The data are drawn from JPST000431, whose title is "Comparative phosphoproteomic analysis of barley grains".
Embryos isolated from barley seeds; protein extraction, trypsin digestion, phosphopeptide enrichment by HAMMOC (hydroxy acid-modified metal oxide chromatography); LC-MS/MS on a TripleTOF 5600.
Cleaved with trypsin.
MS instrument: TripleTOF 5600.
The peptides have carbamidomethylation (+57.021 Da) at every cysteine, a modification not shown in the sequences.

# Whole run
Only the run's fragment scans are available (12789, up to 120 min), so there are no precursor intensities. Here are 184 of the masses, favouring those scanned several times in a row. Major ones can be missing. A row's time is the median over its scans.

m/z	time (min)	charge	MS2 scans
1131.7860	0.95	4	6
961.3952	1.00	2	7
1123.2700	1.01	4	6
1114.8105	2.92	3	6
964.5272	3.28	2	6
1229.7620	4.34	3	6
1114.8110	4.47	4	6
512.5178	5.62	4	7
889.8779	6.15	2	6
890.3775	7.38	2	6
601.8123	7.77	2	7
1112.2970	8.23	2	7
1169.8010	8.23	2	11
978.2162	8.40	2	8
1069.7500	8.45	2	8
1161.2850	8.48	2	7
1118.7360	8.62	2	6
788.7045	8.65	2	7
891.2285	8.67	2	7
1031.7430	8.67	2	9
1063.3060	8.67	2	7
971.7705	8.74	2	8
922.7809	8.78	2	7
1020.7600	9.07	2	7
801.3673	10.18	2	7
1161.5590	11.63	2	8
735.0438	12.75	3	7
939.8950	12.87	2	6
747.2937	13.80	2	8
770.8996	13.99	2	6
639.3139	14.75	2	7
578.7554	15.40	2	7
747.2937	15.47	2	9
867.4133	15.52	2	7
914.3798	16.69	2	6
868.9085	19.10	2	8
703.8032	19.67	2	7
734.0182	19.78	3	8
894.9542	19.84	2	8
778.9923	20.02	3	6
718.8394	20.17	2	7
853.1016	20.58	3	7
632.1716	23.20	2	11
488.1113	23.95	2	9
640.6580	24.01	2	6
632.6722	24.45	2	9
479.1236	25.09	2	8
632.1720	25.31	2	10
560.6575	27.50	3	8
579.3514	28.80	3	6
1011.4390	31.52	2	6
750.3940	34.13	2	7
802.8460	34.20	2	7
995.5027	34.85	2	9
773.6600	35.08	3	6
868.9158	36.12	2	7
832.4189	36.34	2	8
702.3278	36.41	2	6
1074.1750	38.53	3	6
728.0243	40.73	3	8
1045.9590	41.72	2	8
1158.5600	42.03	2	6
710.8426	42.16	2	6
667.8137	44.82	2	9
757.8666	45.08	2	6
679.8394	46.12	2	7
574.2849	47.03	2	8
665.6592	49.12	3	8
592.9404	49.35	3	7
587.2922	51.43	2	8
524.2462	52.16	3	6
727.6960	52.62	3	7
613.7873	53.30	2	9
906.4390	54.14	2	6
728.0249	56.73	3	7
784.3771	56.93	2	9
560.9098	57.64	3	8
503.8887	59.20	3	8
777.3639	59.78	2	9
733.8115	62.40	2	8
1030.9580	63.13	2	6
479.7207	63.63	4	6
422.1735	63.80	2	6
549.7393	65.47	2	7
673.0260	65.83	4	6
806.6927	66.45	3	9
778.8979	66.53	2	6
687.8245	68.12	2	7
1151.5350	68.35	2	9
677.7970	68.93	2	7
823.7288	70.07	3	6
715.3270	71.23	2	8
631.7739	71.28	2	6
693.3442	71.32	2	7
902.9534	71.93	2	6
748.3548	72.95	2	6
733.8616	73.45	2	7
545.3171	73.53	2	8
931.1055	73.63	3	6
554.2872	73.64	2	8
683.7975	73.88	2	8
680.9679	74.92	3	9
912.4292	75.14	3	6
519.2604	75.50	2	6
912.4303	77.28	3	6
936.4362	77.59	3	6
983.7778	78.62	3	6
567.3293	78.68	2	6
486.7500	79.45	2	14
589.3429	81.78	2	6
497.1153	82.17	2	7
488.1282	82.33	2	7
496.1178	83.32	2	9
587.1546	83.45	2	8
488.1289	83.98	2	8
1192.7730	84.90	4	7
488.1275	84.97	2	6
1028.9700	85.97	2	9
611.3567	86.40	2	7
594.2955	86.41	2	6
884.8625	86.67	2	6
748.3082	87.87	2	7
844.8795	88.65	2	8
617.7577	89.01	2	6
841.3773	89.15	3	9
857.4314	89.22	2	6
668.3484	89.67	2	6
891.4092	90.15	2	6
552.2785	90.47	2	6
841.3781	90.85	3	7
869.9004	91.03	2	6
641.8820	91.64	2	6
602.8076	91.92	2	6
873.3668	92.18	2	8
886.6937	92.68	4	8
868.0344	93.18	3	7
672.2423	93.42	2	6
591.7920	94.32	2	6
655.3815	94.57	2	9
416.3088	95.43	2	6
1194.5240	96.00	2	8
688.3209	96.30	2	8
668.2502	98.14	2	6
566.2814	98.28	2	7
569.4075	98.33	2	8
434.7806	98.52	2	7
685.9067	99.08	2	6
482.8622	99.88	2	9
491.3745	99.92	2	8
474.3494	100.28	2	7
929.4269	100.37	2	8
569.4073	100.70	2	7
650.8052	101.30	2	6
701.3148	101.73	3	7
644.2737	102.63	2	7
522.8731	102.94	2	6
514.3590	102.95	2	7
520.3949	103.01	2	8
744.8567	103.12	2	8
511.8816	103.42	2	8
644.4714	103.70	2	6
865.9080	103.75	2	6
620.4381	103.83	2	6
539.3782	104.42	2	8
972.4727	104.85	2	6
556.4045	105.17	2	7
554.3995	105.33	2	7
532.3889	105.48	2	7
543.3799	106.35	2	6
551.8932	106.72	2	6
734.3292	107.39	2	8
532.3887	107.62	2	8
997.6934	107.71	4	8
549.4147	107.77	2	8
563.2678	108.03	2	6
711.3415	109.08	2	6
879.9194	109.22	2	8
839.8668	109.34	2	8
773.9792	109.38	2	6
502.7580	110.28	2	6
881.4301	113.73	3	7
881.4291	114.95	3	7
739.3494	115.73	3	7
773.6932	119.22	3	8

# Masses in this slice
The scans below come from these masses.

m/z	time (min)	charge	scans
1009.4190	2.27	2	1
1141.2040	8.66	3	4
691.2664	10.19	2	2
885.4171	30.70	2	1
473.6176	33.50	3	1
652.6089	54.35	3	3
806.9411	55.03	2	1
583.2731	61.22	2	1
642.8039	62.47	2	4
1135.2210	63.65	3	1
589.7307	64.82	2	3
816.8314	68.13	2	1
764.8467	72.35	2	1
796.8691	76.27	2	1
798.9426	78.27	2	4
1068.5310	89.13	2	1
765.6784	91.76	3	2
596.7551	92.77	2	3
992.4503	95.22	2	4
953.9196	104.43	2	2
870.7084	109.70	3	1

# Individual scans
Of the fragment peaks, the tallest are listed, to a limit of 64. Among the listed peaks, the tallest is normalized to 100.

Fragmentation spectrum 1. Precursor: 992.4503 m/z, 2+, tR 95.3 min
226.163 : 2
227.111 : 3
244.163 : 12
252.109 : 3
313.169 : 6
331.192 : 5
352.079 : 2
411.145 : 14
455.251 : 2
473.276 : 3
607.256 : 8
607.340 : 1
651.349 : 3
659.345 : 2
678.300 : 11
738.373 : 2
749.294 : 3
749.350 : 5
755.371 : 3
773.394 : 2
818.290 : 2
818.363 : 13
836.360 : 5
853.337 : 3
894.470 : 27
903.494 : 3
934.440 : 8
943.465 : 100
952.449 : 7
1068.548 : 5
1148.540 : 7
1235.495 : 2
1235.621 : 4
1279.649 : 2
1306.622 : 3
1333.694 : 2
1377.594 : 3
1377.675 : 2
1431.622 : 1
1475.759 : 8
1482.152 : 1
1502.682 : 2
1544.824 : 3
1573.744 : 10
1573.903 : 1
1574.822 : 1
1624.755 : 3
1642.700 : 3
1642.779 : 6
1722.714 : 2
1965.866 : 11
Call: SRS(+79.97)PVAASPVVNGEAAS(+79.97)PK (65%); else S(+79.97)RSPVAASPVVNGEAAS(+79.97)PK (30%)
These differ only in where the modification sits.
What each peak is for the leading candidate:
m/z 943.465: prec-H3PO4(2+)
m/z 411.145: b3
m/z 818.363: b8-H2O
m/z 244.163: y2
m/z 678.300: b6
m/z 1573.744: b16
m/z 607.256: b5
m/z 1475.759: b16-H3PO4
m/z 1148.540: y11
m/z 1642.779: b17-H3PO4
m/z 836.360: b8
m/z 1306.622: y13
m/z 755.371: y8-H3PO4
m/z 853.337: y8
m/z 227.111: b2-NH3
m/z 651.349: b7-H3PO4
m/z 738.373: b16-H3PO4(2+)
m/z 1279.649: y14-H3PO4
m/z 1333.694: b14-H3PO4
m/z 1502.682: b15
m/z 1722.714: b17-H2O

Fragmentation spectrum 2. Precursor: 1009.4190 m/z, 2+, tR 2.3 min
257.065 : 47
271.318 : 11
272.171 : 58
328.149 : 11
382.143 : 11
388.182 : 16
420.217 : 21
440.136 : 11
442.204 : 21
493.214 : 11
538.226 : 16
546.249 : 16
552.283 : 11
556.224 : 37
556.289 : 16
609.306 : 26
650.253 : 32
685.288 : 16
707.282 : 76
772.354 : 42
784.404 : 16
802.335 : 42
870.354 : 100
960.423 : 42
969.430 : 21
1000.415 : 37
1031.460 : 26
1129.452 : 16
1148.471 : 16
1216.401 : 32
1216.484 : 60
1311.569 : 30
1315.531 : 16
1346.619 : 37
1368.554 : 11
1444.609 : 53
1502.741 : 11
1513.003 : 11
Call: GESGSGVEVSCVYGPNS(+79.97)PR (99%)
What each peak is:
m/z 870.354: y7
m/z 707.282: y6
m/z 1216.484: y10
m/z 272.171: y2
m/z 1444.609: y12
m/z 960.423: prec-H3PO4(2+)
m/z 556.224: y9-H2O(2+)
m/z 1000.415: prec-H2O(2+)
m/z 1346.619: y12-H3PO4
m/z 650.253: y5
m/z 1311.569: b13
m/z 609.306: y6-H3PO4
m/z 1031.460: y9-H3PO4
m/z 969.430: y8
m/z 685.288: b8-H2O
m/z 1129.452: y9
m/z 1148.471: b12
m/z 1315.531: y11
m/z 552.283: y5-H3PO4
m/z 1368.554: b14

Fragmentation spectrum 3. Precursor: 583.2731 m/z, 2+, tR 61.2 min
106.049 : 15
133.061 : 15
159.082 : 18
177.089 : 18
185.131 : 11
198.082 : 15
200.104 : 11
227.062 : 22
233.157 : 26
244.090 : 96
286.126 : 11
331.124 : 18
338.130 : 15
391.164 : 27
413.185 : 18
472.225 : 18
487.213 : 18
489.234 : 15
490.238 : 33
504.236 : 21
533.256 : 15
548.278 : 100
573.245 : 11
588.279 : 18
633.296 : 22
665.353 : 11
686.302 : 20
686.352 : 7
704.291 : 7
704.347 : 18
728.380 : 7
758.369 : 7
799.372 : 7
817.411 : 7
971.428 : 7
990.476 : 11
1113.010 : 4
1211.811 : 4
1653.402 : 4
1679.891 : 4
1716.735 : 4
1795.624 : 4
Call: DQFIEALGDAS (99%)
What each peak is:
m/z 244.090: b2
m/z 391.164: b3
m/z 633.296: b5
m/z 227.062: b2-NH3
m/z 504.236: b4
m/z 686.302: b6-H2O
m/z 177.089: y2
m/z 331.124: y4-H2O
m/z 487.213: b4-NH3
m/z 106.049: y1
m/z 533.256: y6
m/z 817.411: b7
m/z 971.428: b9-H2O

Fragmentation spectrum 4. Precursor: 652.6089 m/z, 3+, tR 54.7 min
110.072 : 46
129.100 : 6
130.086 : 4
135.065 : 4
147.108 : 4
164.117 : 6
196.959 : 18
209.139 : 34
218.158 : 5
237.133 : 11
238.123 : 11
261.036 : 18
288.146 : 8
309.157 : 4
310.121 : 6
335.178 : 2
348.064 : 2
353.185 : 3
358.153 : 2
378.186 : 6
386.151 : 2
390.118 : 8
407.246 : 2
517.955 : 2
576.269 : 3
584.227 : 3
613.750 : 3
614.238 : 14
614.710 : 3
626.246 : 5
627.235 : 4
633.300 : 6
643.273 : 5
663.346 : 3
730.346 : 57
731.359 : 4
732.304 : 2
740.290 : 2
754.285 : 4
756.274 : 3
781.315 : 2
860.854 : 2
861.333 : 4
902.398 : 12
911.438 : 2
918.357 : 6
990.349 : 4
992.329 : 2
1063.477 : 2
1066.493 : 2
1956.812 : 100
Call: HVCNDQYHGDPGPTCAK (90%)
What each peak is:
m/z 730.346: y7
m/z 110.072: H immonium
m/z 209.139: a2
m/z 902.398: y9
m/z 237.133: b2
m/z 378.186: y3
m/z 633.300: y6
m/z 626.246: b5
m/z 130.086: y1-NH3
m/z 754.285: b6
m/z 861.333: b15-NH3(2+)
m/z 576.269: y5
m/z 781.315: b14-NH3(2+)

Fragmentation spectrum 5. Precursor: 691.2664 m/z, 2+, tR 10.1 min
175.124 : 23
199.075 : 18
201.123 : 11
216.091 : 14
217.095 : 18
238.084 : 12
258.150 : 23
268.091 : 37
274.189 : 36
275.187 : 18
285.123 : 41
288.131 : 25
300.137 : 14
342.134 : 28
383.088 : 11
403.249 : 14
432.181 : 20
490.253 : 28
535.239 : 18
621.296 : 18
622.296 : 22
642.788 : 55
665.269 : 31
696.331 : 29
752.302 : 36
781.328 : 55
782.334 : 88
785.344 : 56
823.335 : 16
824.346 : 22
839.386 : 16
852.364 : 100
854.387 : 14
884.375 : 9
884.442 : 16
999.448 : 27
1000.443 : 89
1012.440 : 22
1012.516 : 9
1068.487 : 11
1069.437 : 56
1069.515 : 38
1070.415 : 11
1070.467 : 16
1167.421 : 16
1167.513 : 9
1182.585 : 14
Call: SQS(+79.97)FACMSEVR (80%); else S(+79.97)QSFACMSEVR (20%)
These differ only in where the modification sits.
What each peak is for the leading candidate:
m/z 852.364: y7
m/z 781.328: y6
m/z 285.123: b3-H3PO4
m/z 274.189: y2
m/z 490.253: y4
m/z 999.448: y8
m/z 432.181: b4-H3PO4
m/z 621.296: y5
m/z 199.075: b2-NH3
m/z 383.088: b3

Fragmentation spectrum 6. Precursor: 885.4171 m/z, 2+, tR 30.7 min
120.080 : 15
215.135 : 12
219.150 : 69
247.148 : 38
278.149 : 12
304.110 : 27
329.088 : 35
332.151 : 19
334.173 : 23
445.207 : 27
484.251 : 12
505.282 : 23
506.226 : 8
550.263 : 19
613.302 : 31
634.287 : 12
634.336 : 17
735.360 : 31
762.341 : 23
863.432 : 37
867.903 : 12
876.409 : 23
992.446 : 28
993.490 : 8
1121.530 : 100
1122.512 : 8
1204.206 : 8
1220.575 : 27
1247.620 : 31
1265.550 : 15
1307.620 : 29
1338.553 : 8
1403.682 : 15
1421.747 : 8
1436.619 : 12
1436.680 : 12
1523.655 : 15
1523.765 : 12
Call: FVSESVEEQTEQVMK (99%)
What each peak is:
m/z 1121.530: y9
m/z 219.150: a2
m/z 247.148: b2
m/z 863.432: y7
m/z 735.360: y6
m/z 1307.620: y11
m/z 445.207: b4-H2O
m/z 1220.575: y10
m/z 762.341: y13(2+)
m/z 334.173: b3
m/z 505.282: y4
m/z 876.409: prec-H2O(2+)
m/z 120.080: F immonium
m/z 1265.550: b11
m/z 278.149: y2
m/z 1436.680: y12

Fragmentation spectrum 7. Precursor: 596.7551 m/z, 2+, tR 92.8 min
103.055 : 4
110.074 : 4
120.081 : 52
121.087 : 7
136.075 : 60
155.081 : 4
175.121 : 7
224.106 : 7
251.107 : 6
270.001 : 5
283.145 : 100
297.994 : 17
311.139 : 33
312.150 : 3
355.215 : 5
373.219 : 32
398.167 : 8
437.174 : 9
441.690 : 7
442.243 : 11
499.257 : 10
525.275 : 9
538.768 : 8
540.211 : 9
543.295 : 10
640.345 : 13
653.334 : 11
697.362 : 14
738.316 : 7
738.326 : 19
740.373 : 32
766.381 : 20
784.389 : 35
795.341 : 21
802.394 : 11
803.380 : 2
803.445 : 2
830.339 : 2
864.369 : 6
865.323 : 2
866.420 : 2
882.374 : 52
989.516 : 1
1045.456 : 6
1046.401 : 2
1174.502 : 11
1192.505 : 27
Call: FYSGPTS(+79.97)PTR (98%)
What each peak is:
m/z 283.145: a2
m/z 136.075: Y immonium
m/z 882.374: y8
m/z 120.081: F immonium
m/z 784.389: y8-H3PO4
m/z 311.139: b2
m/z 373.219: y3
m/z 1192.505: prec
m/z 795.341: y7
m/z 697.362: y7-H3PO4
m/z 640.345: y6-H3PO4
m/z 442.243: y4-H3PO4
m/z 543.295: y5-H3PO4
m/z 437.174: b4-H2O
m/z 540.211: y4
m/z 398.167: b3
m/z 738.316: y6
m/z 441.690: y8(2+)
m/z 175.121: y1
m/z 864.369: y8-H2O
m/z 1045.456: y9
m/z 355.215: y3-H2O
m/z 155.081: internal GP

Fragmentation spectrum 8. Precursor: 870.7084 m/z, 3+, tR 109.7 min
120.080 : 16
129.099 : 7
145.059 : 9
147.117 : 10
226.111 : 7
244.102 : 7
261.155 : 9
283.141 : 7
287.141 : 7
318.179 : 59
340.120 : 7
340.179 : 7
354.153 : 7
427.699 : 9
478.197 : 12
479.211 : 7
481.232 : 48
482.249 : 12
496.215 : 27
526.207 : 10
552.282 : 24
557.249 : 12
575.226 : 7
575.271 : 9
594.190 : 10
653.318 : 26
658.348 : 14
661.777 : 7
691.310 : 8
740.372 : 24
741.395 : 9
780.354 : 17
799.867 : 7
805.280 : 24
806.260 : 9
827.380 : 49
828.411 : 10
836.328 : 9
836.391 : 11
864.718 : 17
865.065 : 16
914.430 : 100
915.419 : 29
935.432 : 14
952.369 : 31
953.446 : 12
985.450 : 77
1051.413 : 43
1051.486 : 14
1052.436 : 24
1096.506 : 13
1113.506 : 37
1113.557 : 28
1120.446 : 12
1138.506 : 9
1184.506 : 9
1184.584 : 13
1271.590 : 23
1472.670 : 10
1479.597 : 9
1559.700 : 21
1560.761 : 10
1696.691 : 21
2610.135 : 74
Call: HSTST(+79.97)PNFVSGGSSAQASSSTAYGNK (35%); else HS(+79.97)TSTPNFVSGGSSAQASSSTAYGNK (30%); else HSTS(+79.97)TPNFVSGGSSAQASSSTAYGNK (20%); else HST(+79.97)STPNFVSGGSSAQASSSTAYGNK (10%)
These differ only in where the modification sits.
What each peak is for the leading candidate:
m/z 914.430: y9
m/z 985.450: y10
m/z 318.179: y3
m/z 827.380: y8
m/z 481.232: y4
m/z 1051.413: b9
m/z 1113.506: y11
m/z 952.369: b8
m/z 496.215: b5-H3PO4
m/z 653.318: y6
m/z 805.280: b7
m/z 552.282: y5
m/z 1271.590: y13
m/z 1696.691: b17
m/z 1559.700: y17
m/z 780.354: y17(2+)
m/z 864.718: prec-H2O(3+)
m/z 120.080: F immonium
m/z 1096.506: y11-NH3
m/z 953.446: b9-H3PO4
m/z 1120.446: b10-H2O
m/z 526.207: b9(2+)
m/z 594.190: b5
m/z 1472.670: y16
m/z 1479.597: b15-H2O
m/z 145.059: internal SG
m/z 261.155: y2
m/z 427.699: b8-H3PO4(2+)
m/z 1184.506: y24-H2O(2+)
m/z 354.153: b7-H3PO4(2+)
m/z 799.867: b17-H3PO4(2+)

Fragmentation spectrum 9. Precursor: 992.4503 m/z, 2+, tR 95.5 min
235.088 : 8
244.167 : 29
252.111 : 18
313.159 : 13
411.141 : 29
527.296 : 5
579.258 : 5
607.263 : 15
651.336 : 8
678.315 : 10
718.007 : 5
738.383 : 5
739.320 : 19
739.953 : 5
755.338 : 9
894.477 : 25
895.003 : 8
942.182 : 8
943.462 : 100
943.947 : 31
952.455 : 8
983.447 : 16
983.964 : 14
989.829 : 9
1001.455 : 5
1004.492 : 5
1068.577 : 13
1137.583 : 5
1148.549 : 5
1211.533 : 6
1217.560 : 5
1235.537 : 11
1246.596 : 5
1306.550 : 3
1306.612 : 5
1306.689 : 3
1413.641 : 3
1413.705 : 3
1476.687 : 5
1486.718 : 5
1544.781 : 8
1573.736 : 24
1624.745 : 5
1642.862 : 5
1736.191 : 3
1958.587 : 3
Call: SRS(+79.97)PVAAS(+79.97)PVVNGEAASPK (45%); else SRS(+79.97)PVAASPVVNGEAAS(+79.97)PK (25%); else S(+79.97)RSPVAAS(+79.97)PVVNGEAASPK (15%); else S(+79.97)RSPVAASPVVNGEAAS(+79.97)PK (10%)
These differ only in where the modification sits.
What each peak is for the leading candidate:
m/z 943.462: prec-H3PO4(2+)
m/z 244.167: y2
m/z 411.141: b3
m/z 983.447: prec-H2O(2+)
m/z 607.263: b5
m/z 1068.577: y11
m/z 1211.533: b11
m/z 1217.560: y12-H2O
m/z 1306.612: y13

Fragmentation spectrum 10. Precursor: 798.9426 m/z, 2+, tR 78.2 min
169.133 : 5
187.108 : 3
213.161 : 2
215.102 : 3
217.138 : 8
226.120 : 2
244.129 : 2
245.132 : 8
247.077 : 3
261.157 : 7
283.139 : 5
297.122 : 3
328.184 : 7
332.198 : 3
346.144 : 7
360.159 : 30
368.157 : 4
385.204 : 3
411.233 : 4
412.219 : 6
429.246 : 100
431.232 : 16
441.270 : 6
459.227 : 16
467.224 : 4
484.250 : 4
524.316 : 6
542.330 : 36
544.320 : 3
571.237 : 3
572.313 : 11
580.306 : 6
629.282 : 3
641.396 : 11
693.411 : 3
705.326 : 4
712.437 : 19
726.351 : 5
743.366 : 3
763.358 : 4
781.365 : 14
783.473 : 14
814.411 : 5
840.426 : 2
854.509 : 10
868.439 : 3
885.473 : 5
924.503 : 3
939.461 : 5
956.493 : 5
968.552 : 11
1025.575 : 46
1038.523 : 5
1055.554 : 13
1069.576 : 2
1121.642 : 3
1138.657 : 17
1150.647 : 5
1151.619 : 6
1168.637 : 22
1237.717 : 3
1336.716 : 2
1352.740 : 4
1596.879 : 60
Call: LMDVLGNAAAVLPANK (99%)
What each peak is:
m/z 429.246: y4
m/z 1596.879: prec
m/z 1025.575: y11
m/z 542.330: y5
m/z 360.159: b3
m/z 1168.637: b12
m/z 712.437: y7
m/z 1138.657: y12
m/z 431.232: a4
m/z 459.227: b4
m/z 783.473: y8
m/z 1055.554: b11
m/z 641.396: y6
m/z 572.313: b5
m/z 968.552: y10
m/z 854.509: y9
m/z 245.132: b2
m/z 217.138: a2
m/z 261.157: y2
m/z 346.144: internal MDV
m/z 328.184: internal DVL
m/z 412.219: y4-NH3
m/z 1151.619: b12-NH3
m/z 283.139: internal PAN
m/z 1038.523: b11-NH3
m/z 726.351: b7-NH3
m/z 814.411: b8
m/z 956.493: b10
m/z 939.461: b10-NH3
m/z 1352.740: y14
m/z 411.233: y4-H2O
m/z 247.077: internal MD
m/z 332.198: y3
m/z 1237.717: y13
m/z 743.366: b7
m/z 1121.642: y12-NH3
m/z 215.102: internal DV
m/z 187.108: internal DV-CO
m/z 244.129: y2-NH3
m/z 213.161: internal VL
m/z 1336.716: b14

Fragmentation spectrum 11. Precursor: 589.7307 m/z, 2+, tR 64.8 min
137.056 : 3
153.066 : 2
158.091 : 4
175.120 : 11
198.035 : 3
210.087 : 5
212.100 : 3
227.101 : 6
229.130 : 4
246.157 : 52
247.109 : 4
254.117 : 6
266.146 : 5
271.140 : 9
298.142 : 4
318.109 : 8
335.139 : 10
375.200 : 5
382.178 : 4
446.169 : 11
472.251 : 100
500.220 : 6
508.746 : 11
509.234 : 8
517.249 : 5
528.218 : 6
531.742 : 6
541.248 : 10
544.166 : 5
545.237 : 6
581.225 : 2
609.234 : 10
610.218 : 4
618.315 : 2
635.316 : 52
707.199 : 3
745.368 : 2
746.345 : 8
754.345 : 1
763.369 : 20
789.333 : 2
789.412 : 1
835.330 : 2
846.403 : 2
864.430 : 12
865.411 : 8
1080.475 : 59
Call: S(+79.97)M(+15.99)TQYPEAR (99%)
What each peak is:
m/z 472.251: y4
m/z 246.157: y2
m/z 635.316: y5
m/z 763.369: y6
m/z 864.430: y7
m/z 446.169: b4-H3PO4
m/z 175.120: y1
m/z 609.234: b5-H3PO4
m/z 746.345: y6-NH3
m/z 318.109: b3-H3PO4
m/z 227.101: internal PE
m/z 375.200: y3
m/z 158.091: y1-NH3
m/z 229.130: y2-NH3
m/z 298.142: internal PEA
m/z 581.225: prec-NH3(2+)
m/z 835.330: b7-H3PO4
m/z 745.368: y6-H2O
m/z 846.403: y7-H2O

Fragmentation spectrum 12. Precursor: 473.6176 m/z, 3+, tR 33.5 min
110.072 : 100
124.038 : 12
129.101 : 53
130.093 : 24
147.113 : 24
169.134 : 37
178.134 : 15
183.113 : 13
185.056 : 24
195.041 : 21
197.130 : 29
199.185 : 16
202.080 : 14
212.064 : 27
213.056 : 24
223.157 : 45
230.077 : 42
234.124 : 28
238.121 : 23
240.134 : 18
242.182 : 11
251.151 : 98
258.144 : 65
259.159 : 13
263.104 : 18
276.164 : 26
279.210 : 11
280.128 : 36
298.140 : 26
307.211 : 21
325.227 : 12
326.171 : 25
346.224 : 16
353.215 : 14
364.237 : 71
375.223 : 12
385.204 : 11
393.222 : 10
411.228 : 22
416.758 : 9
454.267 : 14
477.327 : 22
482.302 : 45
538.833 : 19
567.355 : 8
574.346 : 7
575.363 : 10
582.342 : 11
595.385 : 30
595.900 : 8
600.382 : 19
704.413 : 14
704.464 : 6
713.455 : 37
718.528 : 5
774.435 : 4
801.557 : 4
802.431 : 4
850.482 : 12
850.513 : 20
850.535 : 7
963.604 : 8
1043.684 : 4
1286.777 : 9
Call: DNLLLHLKPVEK (99%)
What each peak is:
m/z 110.072: H immonium
m/z 258.144: y2-H2O
m/z 129.101: y1-H2O
m/z 482.302: y8(2+)
m/z 230.077: b2
m/z 713.455: y6
m/z 595.385: y10(2+)
m/z 212.064: b2-H2O
m/z 326.171: internal PVE
m/z 147.113: y1
m/z 850.513: y7
m/z 454.267: y4-H2O
m/z 202.080: a2
m/z 375.223: y3
m/z 1286.777: y11-NH3
m/z 416.758: y7-H2O(2+)
m/z 963.604: y8

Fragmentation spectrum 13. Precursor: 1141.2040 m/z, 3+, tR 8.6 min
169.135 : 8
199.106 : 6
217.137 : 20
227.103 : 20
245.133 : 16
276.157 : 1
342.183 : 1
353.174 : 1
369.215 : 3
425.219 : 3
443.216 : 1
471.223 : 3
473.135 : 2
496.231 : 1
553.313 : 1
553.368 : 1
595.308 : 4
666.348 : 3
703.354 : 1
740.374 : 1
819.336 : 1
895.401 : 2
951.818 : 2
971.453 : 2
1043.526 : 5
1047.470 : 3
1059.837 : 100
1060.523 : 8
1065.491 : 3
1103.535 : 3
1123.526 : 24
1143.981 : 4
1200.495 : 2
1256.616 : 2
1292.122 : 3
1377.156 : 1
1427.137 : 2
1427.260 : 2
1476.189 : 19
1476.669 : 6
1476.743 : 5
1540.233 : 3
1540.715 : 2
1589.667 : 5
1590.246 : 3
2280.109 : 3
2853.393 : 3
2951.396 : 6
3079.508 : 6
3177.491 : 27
Call: LMPEPTAVALLYAQQQQQLMHDNMGS(+79.97)GIEK (85%); else LMPEPTAVALLY(+79.97)AQQQQQLMHDNMGSGIEK (5%)
These differ only in where the modification sits.
What each peak is for the leading candidate:
m/z 1059.837: y28(3+)
m/z 3177.491: y28
m/z 217.137: a2
m/z 1476.189: y26(2+)
m/z 245.133: b2
m/z 3079.508: y28-H3PO4
m/z 2951.396: y26
m/z 595.308: internal PEPTAV
m/z 1292.122: y22(2+)
m/z 2853.393: y26-H3PO4
m/z 1540.233: y28-H3PO4(2+)
m/z 369.215: internal PTAV
m/z 471.223: b4
m/z 1200.495: y11-H3PO4
m/z 1540.715: y27(2+)
m/z 276.157: y2
m/z 342.183: b3
m/z 703.354: y7-H3PO4
m/z 740.374: b7
m/z 1377.156: y24(2+)

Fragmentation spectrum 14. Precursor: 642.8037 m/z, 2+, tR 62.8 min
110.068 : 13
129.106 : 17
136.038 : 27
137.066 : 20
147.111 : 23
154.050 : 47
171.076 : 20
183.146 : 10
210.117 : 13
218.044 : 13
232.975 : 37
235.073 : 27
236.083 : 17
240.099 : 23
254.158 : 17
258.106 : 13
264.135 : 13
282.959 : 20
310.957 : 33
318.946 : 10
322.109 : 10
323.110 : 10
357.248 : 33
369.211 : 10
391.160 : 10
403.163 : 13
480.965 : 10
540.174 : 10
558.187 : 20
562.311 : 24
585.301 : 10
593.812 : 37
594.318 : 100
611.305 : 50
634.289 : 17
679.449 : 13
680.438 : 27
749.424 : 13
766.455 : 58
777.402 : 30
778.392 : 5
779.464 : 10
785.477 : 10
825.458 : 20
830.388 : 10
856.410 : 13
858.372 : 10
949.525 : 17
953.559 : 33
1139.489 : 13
Call: SM(+15.99)SVSPRS(+79.97)PIK (95%)
What each peak is:
m/z 766.455: y7-H3PO4
m/z 593.812: prec-H3PO4(2+)
m/z 357.248: y3
m/z 777.402: y6
m/z 235.073: b2
m/z 147.111: y1
m/z 171.076: b2-CH4SO
m/z 634.289: prec-NH3(2+)
m/z 258.106: b3-CH4SO
m/z 403.163: b4-H2O
m/z 322.109: b3
m/z 830.388: b8-H3PO4

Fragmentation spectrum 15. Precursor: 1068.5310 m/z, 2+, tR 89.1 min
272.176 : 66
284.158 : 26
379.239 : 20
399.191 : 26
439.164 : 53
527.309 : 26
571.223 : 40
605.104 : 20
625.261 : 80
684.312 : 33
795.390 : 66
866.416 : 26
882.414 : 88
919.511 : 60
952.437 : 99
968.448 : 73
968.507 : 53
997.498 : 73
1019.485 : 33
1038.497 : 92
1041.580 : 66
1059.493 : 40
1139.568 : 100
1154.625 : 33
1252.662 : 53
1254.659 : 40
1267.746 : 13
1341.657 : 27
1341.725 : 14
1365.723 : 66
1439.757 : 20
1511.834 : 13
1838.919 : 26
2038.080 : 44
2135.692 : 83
Call: LSPVSDGDIITGVSGLSVS(+79.97)PR (90%); else LSPVSDGDIITGVSGLS(+79.97)VSPR (5%)
These differ only in where the modification sits.
What each peak is for the leading candidate:
m/z 1139.568: y11
m/z 1038.497: y10
m/z 882.414: y8
m/z 625.261: y5
m/z 272.176: y2
m/z 795.390: y7
m/z 1041.580: y11-H3PO4
m/z 1365.723: y13
m/z 919.511: y19-H3PO4(2+)
m/z 439.164: y3
m/z 1252.662: y12
m/z 1254.659: b13
m/z 399.191: internal PVSD
m/z 866.416: b9-H2O
m/z 1838.919: y18
m/z 379.239: b4-H2O
m/z 1439.757: y15-H3PO4
m/z 1341.725: b14
m/z 1267.746: y13-H3PO4
m/z 1511.834: b16

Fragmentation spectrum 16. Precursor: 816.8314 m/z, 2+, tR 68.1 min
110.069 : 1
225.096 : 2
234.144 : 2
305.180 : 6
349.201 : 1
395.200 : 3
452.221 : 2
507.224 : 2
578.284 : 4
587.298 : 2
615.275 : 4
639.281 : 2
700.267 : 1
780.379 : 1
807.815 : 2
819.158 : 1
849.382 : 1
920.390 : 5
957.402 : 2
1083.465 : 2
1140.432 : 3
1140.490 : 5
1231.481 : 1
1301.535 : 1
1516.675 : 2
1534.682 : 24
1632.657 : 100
Call: GLSHGYAS(+79.97)SDASDASK (50%); else GLSHGYASS(+79.97)DASDASK (35%)
These differ only in where the modification sits.
What each peak is for the leading candidate:
m/z 305.180: y3
m/z 920.390: y10-H3PO4
m/z 1140.490: y12-H3PO4
m/z 578.284: y6
m/z 615.275: b6
m/z 395.200: b4
m/z 234.144: y2
m/z 957.402: b10-H3PO4
m/z 1083.465: y11-H3PO4
m/z 807.815: prec-H2O(2+)
m/z 452.221: b5
m/z 639.281: y13-H3PO4(2+)
m/z 1301.535: b14-H3PO4
m/z 110.069: H immonium
m/z 700.267: b14(2+)

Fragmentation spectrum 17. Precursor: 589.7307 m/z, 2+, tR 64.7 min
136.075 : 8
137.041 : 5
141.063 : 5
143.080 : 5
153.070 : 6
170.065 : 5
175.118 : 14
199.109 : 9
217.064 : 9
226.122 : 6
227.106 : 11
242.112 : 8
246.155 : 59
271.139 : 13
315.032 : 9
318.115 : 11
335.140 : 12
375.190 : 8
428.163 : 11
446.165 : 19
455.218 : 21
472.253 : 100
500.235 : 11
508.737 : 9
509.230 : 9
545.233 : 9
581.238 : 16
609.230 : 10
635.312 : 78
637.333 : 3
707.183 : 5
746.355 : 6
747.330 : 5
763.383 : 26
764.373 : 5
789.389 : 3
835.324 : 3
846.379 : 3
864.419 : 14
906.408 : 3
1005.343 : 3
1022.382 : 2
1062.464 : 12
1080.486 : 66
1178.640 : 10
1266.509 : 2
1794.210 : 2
The same precursor as scan 11 and at about the same time. The peaks in common include that scan's y1, y2, y4, y5, y6 and y7.
Call: S(+79.97)M(+15.99)TQYPEAR (99%)
What each peak is:
m/z 472.253: y4
m/z 635.312: y5
m/z 246.155: y2
m/z 763.383: y6
m/z 455.218: y4-NH3
m/z 446.165: b4-H3PO4
m/z 864.419: y7
m/z 175.118: y1
m/z 318.115: b3-H3PO4
m/z 609.230: b5-H3PO4
m/z 217.064: b2-H3PO4
m/z 136.075: Y immonium
m/z 746.355: y6-NH3
m/z 835.324: b7-H3PO4

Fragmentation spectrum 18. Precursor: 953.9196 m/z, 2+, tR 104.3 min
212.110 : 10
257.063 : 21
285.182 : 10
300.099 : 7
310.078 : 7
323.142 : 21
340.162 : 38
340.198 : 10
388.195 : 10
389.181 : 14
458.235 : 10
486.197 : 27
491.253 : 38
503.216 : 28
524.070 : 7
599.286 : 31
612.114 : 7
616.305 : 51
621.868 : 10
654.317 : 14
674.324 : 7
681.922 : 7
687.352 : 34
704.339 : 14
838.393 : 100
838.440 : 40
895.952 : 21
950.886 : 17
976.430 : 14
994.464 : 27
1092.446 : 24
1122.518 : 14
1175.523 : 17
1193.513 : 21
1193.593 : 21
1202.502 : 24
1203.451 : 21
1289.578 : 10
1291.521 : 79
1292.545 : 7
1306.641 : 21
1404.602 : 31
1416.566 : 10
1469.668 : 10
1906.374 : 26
Call: NPQYIAQSS(+79.97)PSYSQTR (90%); else NPQYIAQS(+79.97)SPSYSQTR (10%)
These differ only in where the modification sits.
What each peak is for the leading candidate:
m/z 838.393: y7
m/z 1291.521: y11
m/z 616.305: b5
m/z 340.162: b3
m/z 491.253: y4
m/z 687.352: b6
m/z 599.286: b5-NH3
m/z 1404.602: y12
m/z 503.216: b4
m/z 486.197: b4-NH3
m/z 994.464: y9-H3PO4
m/z 1092.446: y9
m/z 1203.451: y10-NH3
m/z 1306.641: y12-H3PO4
m/z 389.181: internal PQY
m/z 654.317: y5
m/z 1122.518: y10-H3PO4
m/z 1416.566: b12
m/z 1469.668: y13-H3PO4

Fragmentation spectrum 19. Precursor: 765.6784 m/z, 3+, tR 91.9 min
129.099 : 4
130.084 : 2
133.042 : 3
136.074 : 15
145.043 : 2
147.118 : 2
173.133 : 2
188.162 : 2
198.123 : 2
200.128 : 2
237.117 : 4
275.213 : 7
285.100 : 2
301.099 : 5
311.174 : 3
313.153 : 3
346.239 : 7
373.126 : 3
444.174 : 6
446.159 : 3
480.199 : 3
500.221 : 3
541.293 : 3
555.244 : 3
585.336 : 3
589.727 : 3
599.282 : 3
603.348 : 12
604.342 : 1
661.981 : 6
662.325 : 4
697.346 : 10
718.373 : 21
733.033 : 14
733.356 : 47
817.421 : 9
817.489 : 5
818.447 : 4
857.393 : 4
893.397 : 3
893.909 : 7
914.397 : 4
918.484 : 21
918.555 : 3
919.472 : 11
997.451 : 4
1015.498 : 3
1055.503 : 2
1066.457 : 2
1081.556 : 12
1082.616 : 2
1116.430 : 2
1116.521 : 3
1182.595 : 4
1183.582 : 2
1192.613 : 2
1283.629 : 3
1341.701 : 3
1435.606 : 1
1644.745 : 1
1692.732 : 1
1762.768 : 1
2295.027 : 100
Call: VDS(+79.97)KGEVCGTTYTVDEQAKK (90%); else VDSKGEVCGT(+79.97)TYTVDEQAKK (5%)
These differ only in where the modification sits.
What each peak is for the leading candidate:
m/z 2295.027: prec
m/z 718.373: y6
m/z 918.484: y8
m/z 136.074: Y immonium
m/z 733.033: prec-H3PO4(3+)
m/z 603.348: y5
m/z 1081.556: y9
m/z 697.346: b7-H3PO4
m/z 346.239: y3
m/z 275.213: y2
m/z 444.174: internal DEQA
m/z 857.393: b8-H3PO4
m/z 914.397: b9-H3PO4
m/z 662.325: y12-NH3(2+)
m/z 1182.595: y10
m/z 133.042: C(cam) immonium
m/z 1283.629: y11
m/z 585.336: y5-H2O
m/z 1116.521: b11-H3PO4
m/z 130.084: y1-NH3
m/z 1066.457: b19-NH3(2+)

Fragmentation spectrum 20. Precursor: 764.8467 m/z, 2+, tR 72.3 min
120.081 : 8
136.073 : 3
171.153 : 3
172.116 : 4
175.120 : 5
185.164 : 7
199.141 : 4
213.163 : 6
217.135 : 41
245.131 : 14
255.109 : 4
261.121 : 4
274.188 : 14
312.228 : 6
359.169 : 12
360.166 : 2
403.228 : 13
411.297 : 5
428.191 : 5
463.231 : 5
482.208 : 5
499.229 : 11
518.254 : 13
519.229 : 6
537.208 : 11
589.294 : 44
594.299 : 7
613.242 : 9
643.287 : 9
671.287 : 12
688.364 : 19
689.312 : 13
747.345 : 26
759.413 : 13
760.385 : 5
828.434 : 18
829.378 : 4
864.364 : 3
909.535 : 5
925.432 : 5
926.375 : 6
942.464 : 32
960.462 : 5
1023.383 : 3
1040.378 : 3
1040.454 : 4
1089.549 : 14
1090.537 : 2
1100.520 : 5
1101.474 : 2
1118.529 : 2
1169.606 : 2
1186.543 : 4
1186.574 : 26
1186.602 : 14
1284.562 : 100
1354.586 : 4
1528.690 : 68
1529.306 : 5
Call: MIPFNS(+79.97)AVAEDVR (98%)
What each peak is:
m/z 1284.562: y11
m/z 1528.690: prec
m/z 589.294: y5
m/z 217.135: a2
m/z 942.464: y9-H3PO4
m/z 1186.574: y11-H3PO4
m/z 688.364: y6
m/z 828.434: y8-H3PO4
m/z 245.131: b2
m/z 274.188: y2
m/z 1089.549: y10-H3PO4
m/z 518.254: y4
m/z 759.413: y7
m/z 359.169: internal PFN
m/z 120.081: F immonium
m/z 175.120: y1
m/z 1040.454: y9
m/z 1354.586: b12

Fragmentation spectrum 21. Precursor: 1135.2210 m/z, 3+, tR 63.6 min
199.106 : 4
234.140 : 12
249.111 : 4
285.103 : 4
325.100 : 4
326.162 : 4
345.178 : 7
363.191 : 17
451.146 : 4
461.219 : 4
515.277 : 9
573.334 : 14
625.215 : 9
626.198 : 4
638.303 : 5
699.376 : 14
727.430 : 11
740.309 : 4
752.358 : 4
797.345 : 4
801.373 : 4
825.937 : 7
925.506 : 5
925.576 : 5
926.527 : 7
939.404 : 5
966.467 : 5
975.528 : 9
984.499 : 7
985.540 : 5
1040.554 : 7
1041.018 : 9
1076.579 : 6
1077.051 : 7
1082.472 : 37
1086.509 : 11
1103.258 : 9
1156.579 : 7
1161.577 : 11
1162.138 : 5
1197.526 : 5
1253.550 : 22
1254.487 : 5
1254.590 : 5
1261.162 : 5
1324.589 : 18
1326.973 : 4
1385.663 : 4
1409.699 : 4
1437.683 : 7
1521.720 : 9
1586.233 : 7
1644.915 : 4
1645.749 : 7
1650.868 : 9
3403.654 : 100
Call: LHTYVLPTPNDVQATSQTIAGNPTSGS(+79.97)PIESK (90%)
What each peak is:
m/z 3403.654: prec
m/z 1082.472: y10
m/z 1253.550: y12
m/z 1324.589: y13
m/z 363.191: y3
m/z 573.334: y5
m/z 699.376: y7-H3PO4
m/z 727.430: b6
m/z 1161.577: b22(2+)
m/z 1521.720: y15-NH3
m/z 1650.868: b15
m/z 345.178: y3-H2O
m/z 825.937: b15(2+)
m/z 984.499: y10-H3PO4
m/z 1040.554: b19(2+)
m/z 1437.683: y14
m/z 925.506: b8
m/z 740.309: y6
m/z 797.345: y7

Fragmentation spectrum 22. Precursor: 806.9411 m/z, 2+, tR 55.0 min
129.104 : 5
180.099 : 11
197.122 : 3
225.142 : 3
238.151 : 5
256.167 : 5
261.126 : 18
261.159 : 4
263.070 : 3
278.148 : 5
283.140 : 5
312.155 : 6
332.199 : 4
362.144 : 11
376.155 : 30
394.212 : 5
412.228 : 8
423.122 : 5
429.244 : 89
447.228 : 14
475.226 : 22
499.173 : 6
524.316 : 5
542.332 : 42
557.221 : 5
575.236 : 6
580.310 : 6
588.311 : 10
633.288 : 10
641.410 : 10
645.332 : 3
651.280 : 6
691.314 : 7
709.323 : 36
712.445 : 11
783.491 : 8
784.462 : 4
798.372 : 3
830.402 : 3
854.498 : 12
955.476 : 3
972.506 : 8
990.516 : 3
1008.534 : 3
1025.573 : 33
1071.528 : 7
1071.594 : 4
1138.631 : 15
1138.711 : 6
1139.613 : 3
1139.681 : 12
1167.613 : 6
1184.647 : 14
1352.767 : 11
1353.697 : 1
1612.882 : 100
Compared with scan 10, this peptide measures about 16.00 Da heavier. Shared peaks include scan 10's y4, y5, y6, y7, y8, y9, y11 and y14. Shifted by that mass: scan 10's b2 to 261.126, b3 to 376.155, b4 to 475.226, b5 to 588.311, b8 to 830.402.
Call: LM(+15.99)DVLGNAAAVLPANK (99%)
What each peak is:
m/z 1612.882: prec
m/z 429.244: y4
m/z 542.332: y5
m/z 1025.573: y11
m/z 376.155: b3
m/z 475.226: b4
m/z 261.126: b2
m/z 447.228: a4
m/z 1184.647: b12
m/z 854.498: y9
m/z 362.144: internal M(+15.99)DV
m/z 712.445: y7
m/z 1352.767: y14
m/z 641.410: y6
m/z 588.311: b5
m/z 783.491: y8
m/z 412.228: y4-NH3
m/z 972.506: b10
m/z 1167.613: b12-NH3
m/z 524.316: b5-CH4SO
m/z 129.104: y1-H2O
m/z 283.140: internal PAN
m/z 332.199: y3
m/z 261.159: y2
m/z 263.070: internal M(+15.99)D
m/z 645.332: b6
m/z 955.476: b10-NH3
m/z 830.402: b8
m/z 1008.534: y11-NH3

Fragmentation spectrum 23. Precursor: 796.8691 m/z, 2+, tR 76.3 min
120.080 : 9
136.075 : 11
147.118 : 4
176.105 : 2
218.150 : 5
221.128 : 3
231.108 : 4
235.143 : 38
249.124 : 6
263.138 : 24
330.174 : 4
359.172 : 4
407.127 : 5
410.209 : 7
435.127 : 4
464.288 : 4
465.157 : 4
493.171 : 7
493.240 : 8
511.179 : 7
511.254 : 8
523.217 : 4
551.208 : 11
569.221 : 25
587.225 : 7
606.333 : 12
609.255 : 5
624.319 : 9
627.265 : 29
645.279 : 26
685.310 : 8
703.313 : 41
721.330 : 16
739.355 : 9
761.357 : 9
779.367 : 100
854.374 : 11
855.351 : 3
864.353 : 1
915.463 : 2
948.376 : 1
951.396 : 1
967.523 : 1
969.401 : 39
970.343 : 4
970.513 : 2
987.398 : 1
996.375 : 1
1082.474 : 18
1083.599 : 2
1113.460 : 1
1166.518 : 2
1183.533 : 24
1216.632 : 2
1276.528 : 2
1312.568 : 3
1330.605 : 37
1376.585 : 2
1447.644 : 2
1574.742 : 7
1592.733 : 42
Call: YVFTIDDDCFVAK (99%)
What each peak is:
m/z 1592.733: prec
m/z 235.143: a2
m/z 1330.605: y11
m/z 1183.533: y10
m/z 263.138: b2
m/z 1082.474: y9
m/z 721.330: y6-H2O
m/z 606.333: b5-H2O
m/z 136.075: Y immonium
m/z 854.374: y7
m/z 624.319: y5
m/z 739.355: b6
m/z 120.080: F immonium
m/z 493.240: b4-H2O
m/z 511.254: b4
m/z 410.209: b3
m/z 249.124: internal FT
m/z 218.150: y2
m/z 464.288: y4
m/z 1312.568: y11-H2O
m/z 221.128: internal FT-CO
m/z 1166.518: y10-NH3
m/z 1276.528: b10
m/z 951.396: b8-H2O

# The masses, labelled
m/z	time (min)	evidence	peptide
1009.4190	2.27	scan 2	GESGSGVEVSCVYGPNS(+79.97)PR
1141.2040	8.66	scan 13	LMPEPTAVALLYAQQQQQLMHDNMGS(+79.97)GIEK (site uncertain)
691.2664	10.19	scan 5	SQS(+79.97)FACMSEVR (site uncertain)
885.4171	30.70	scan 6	FVSESVEEQTEQVMK
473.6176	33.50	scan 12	DNLLLHLKPVEK
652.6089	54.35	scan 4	HVCNDQYHGDPGPTCAK
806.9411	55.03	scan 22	LM(+15.99)DVLGNAAAVLPANK
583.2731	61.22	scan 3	DQFIEALGDAS
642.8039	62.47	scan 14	SM(+15.99)SVSPRS(+79.97)PIK
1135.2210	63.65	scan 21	LHTYVLPTPNDVQATSQTIAGNPTSGS(+79.97)PIESK
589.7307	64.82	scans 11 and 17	S(+79.97)M(+15.99)TQYPEAR
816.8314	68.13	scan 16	GLSHGYAS(+79.97)SDASDASK (site uncertain)
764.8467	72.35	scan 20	MIPFNS(+79.97)AVAEDVR
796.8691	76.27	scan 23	YVFTIDDDCFVAK
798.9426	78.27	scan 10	LMDVLGNAAAVLPANK
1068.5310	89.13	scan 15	LSPVSDGDIITGVSGLSVS(+79.97)PR (site uncertain)
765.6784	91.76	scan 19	VDS(+79.97)KGEVCGTTYTVDEQAKK (site uncertain)
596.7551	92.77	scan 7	FYSGPTS(+79.97)PTR
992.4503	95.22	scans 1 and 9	SRS(+79.97)PVAASPVVNGEAAS(+79.97)PK (site uncertain)
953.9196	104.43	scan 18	NPQYIAQSS(+79.97)PSYSQTR (site uncertain)
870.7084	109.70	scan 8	HSTST(+79.97)PNFVSGGSSAQASSSTAYGNK (site uncertain)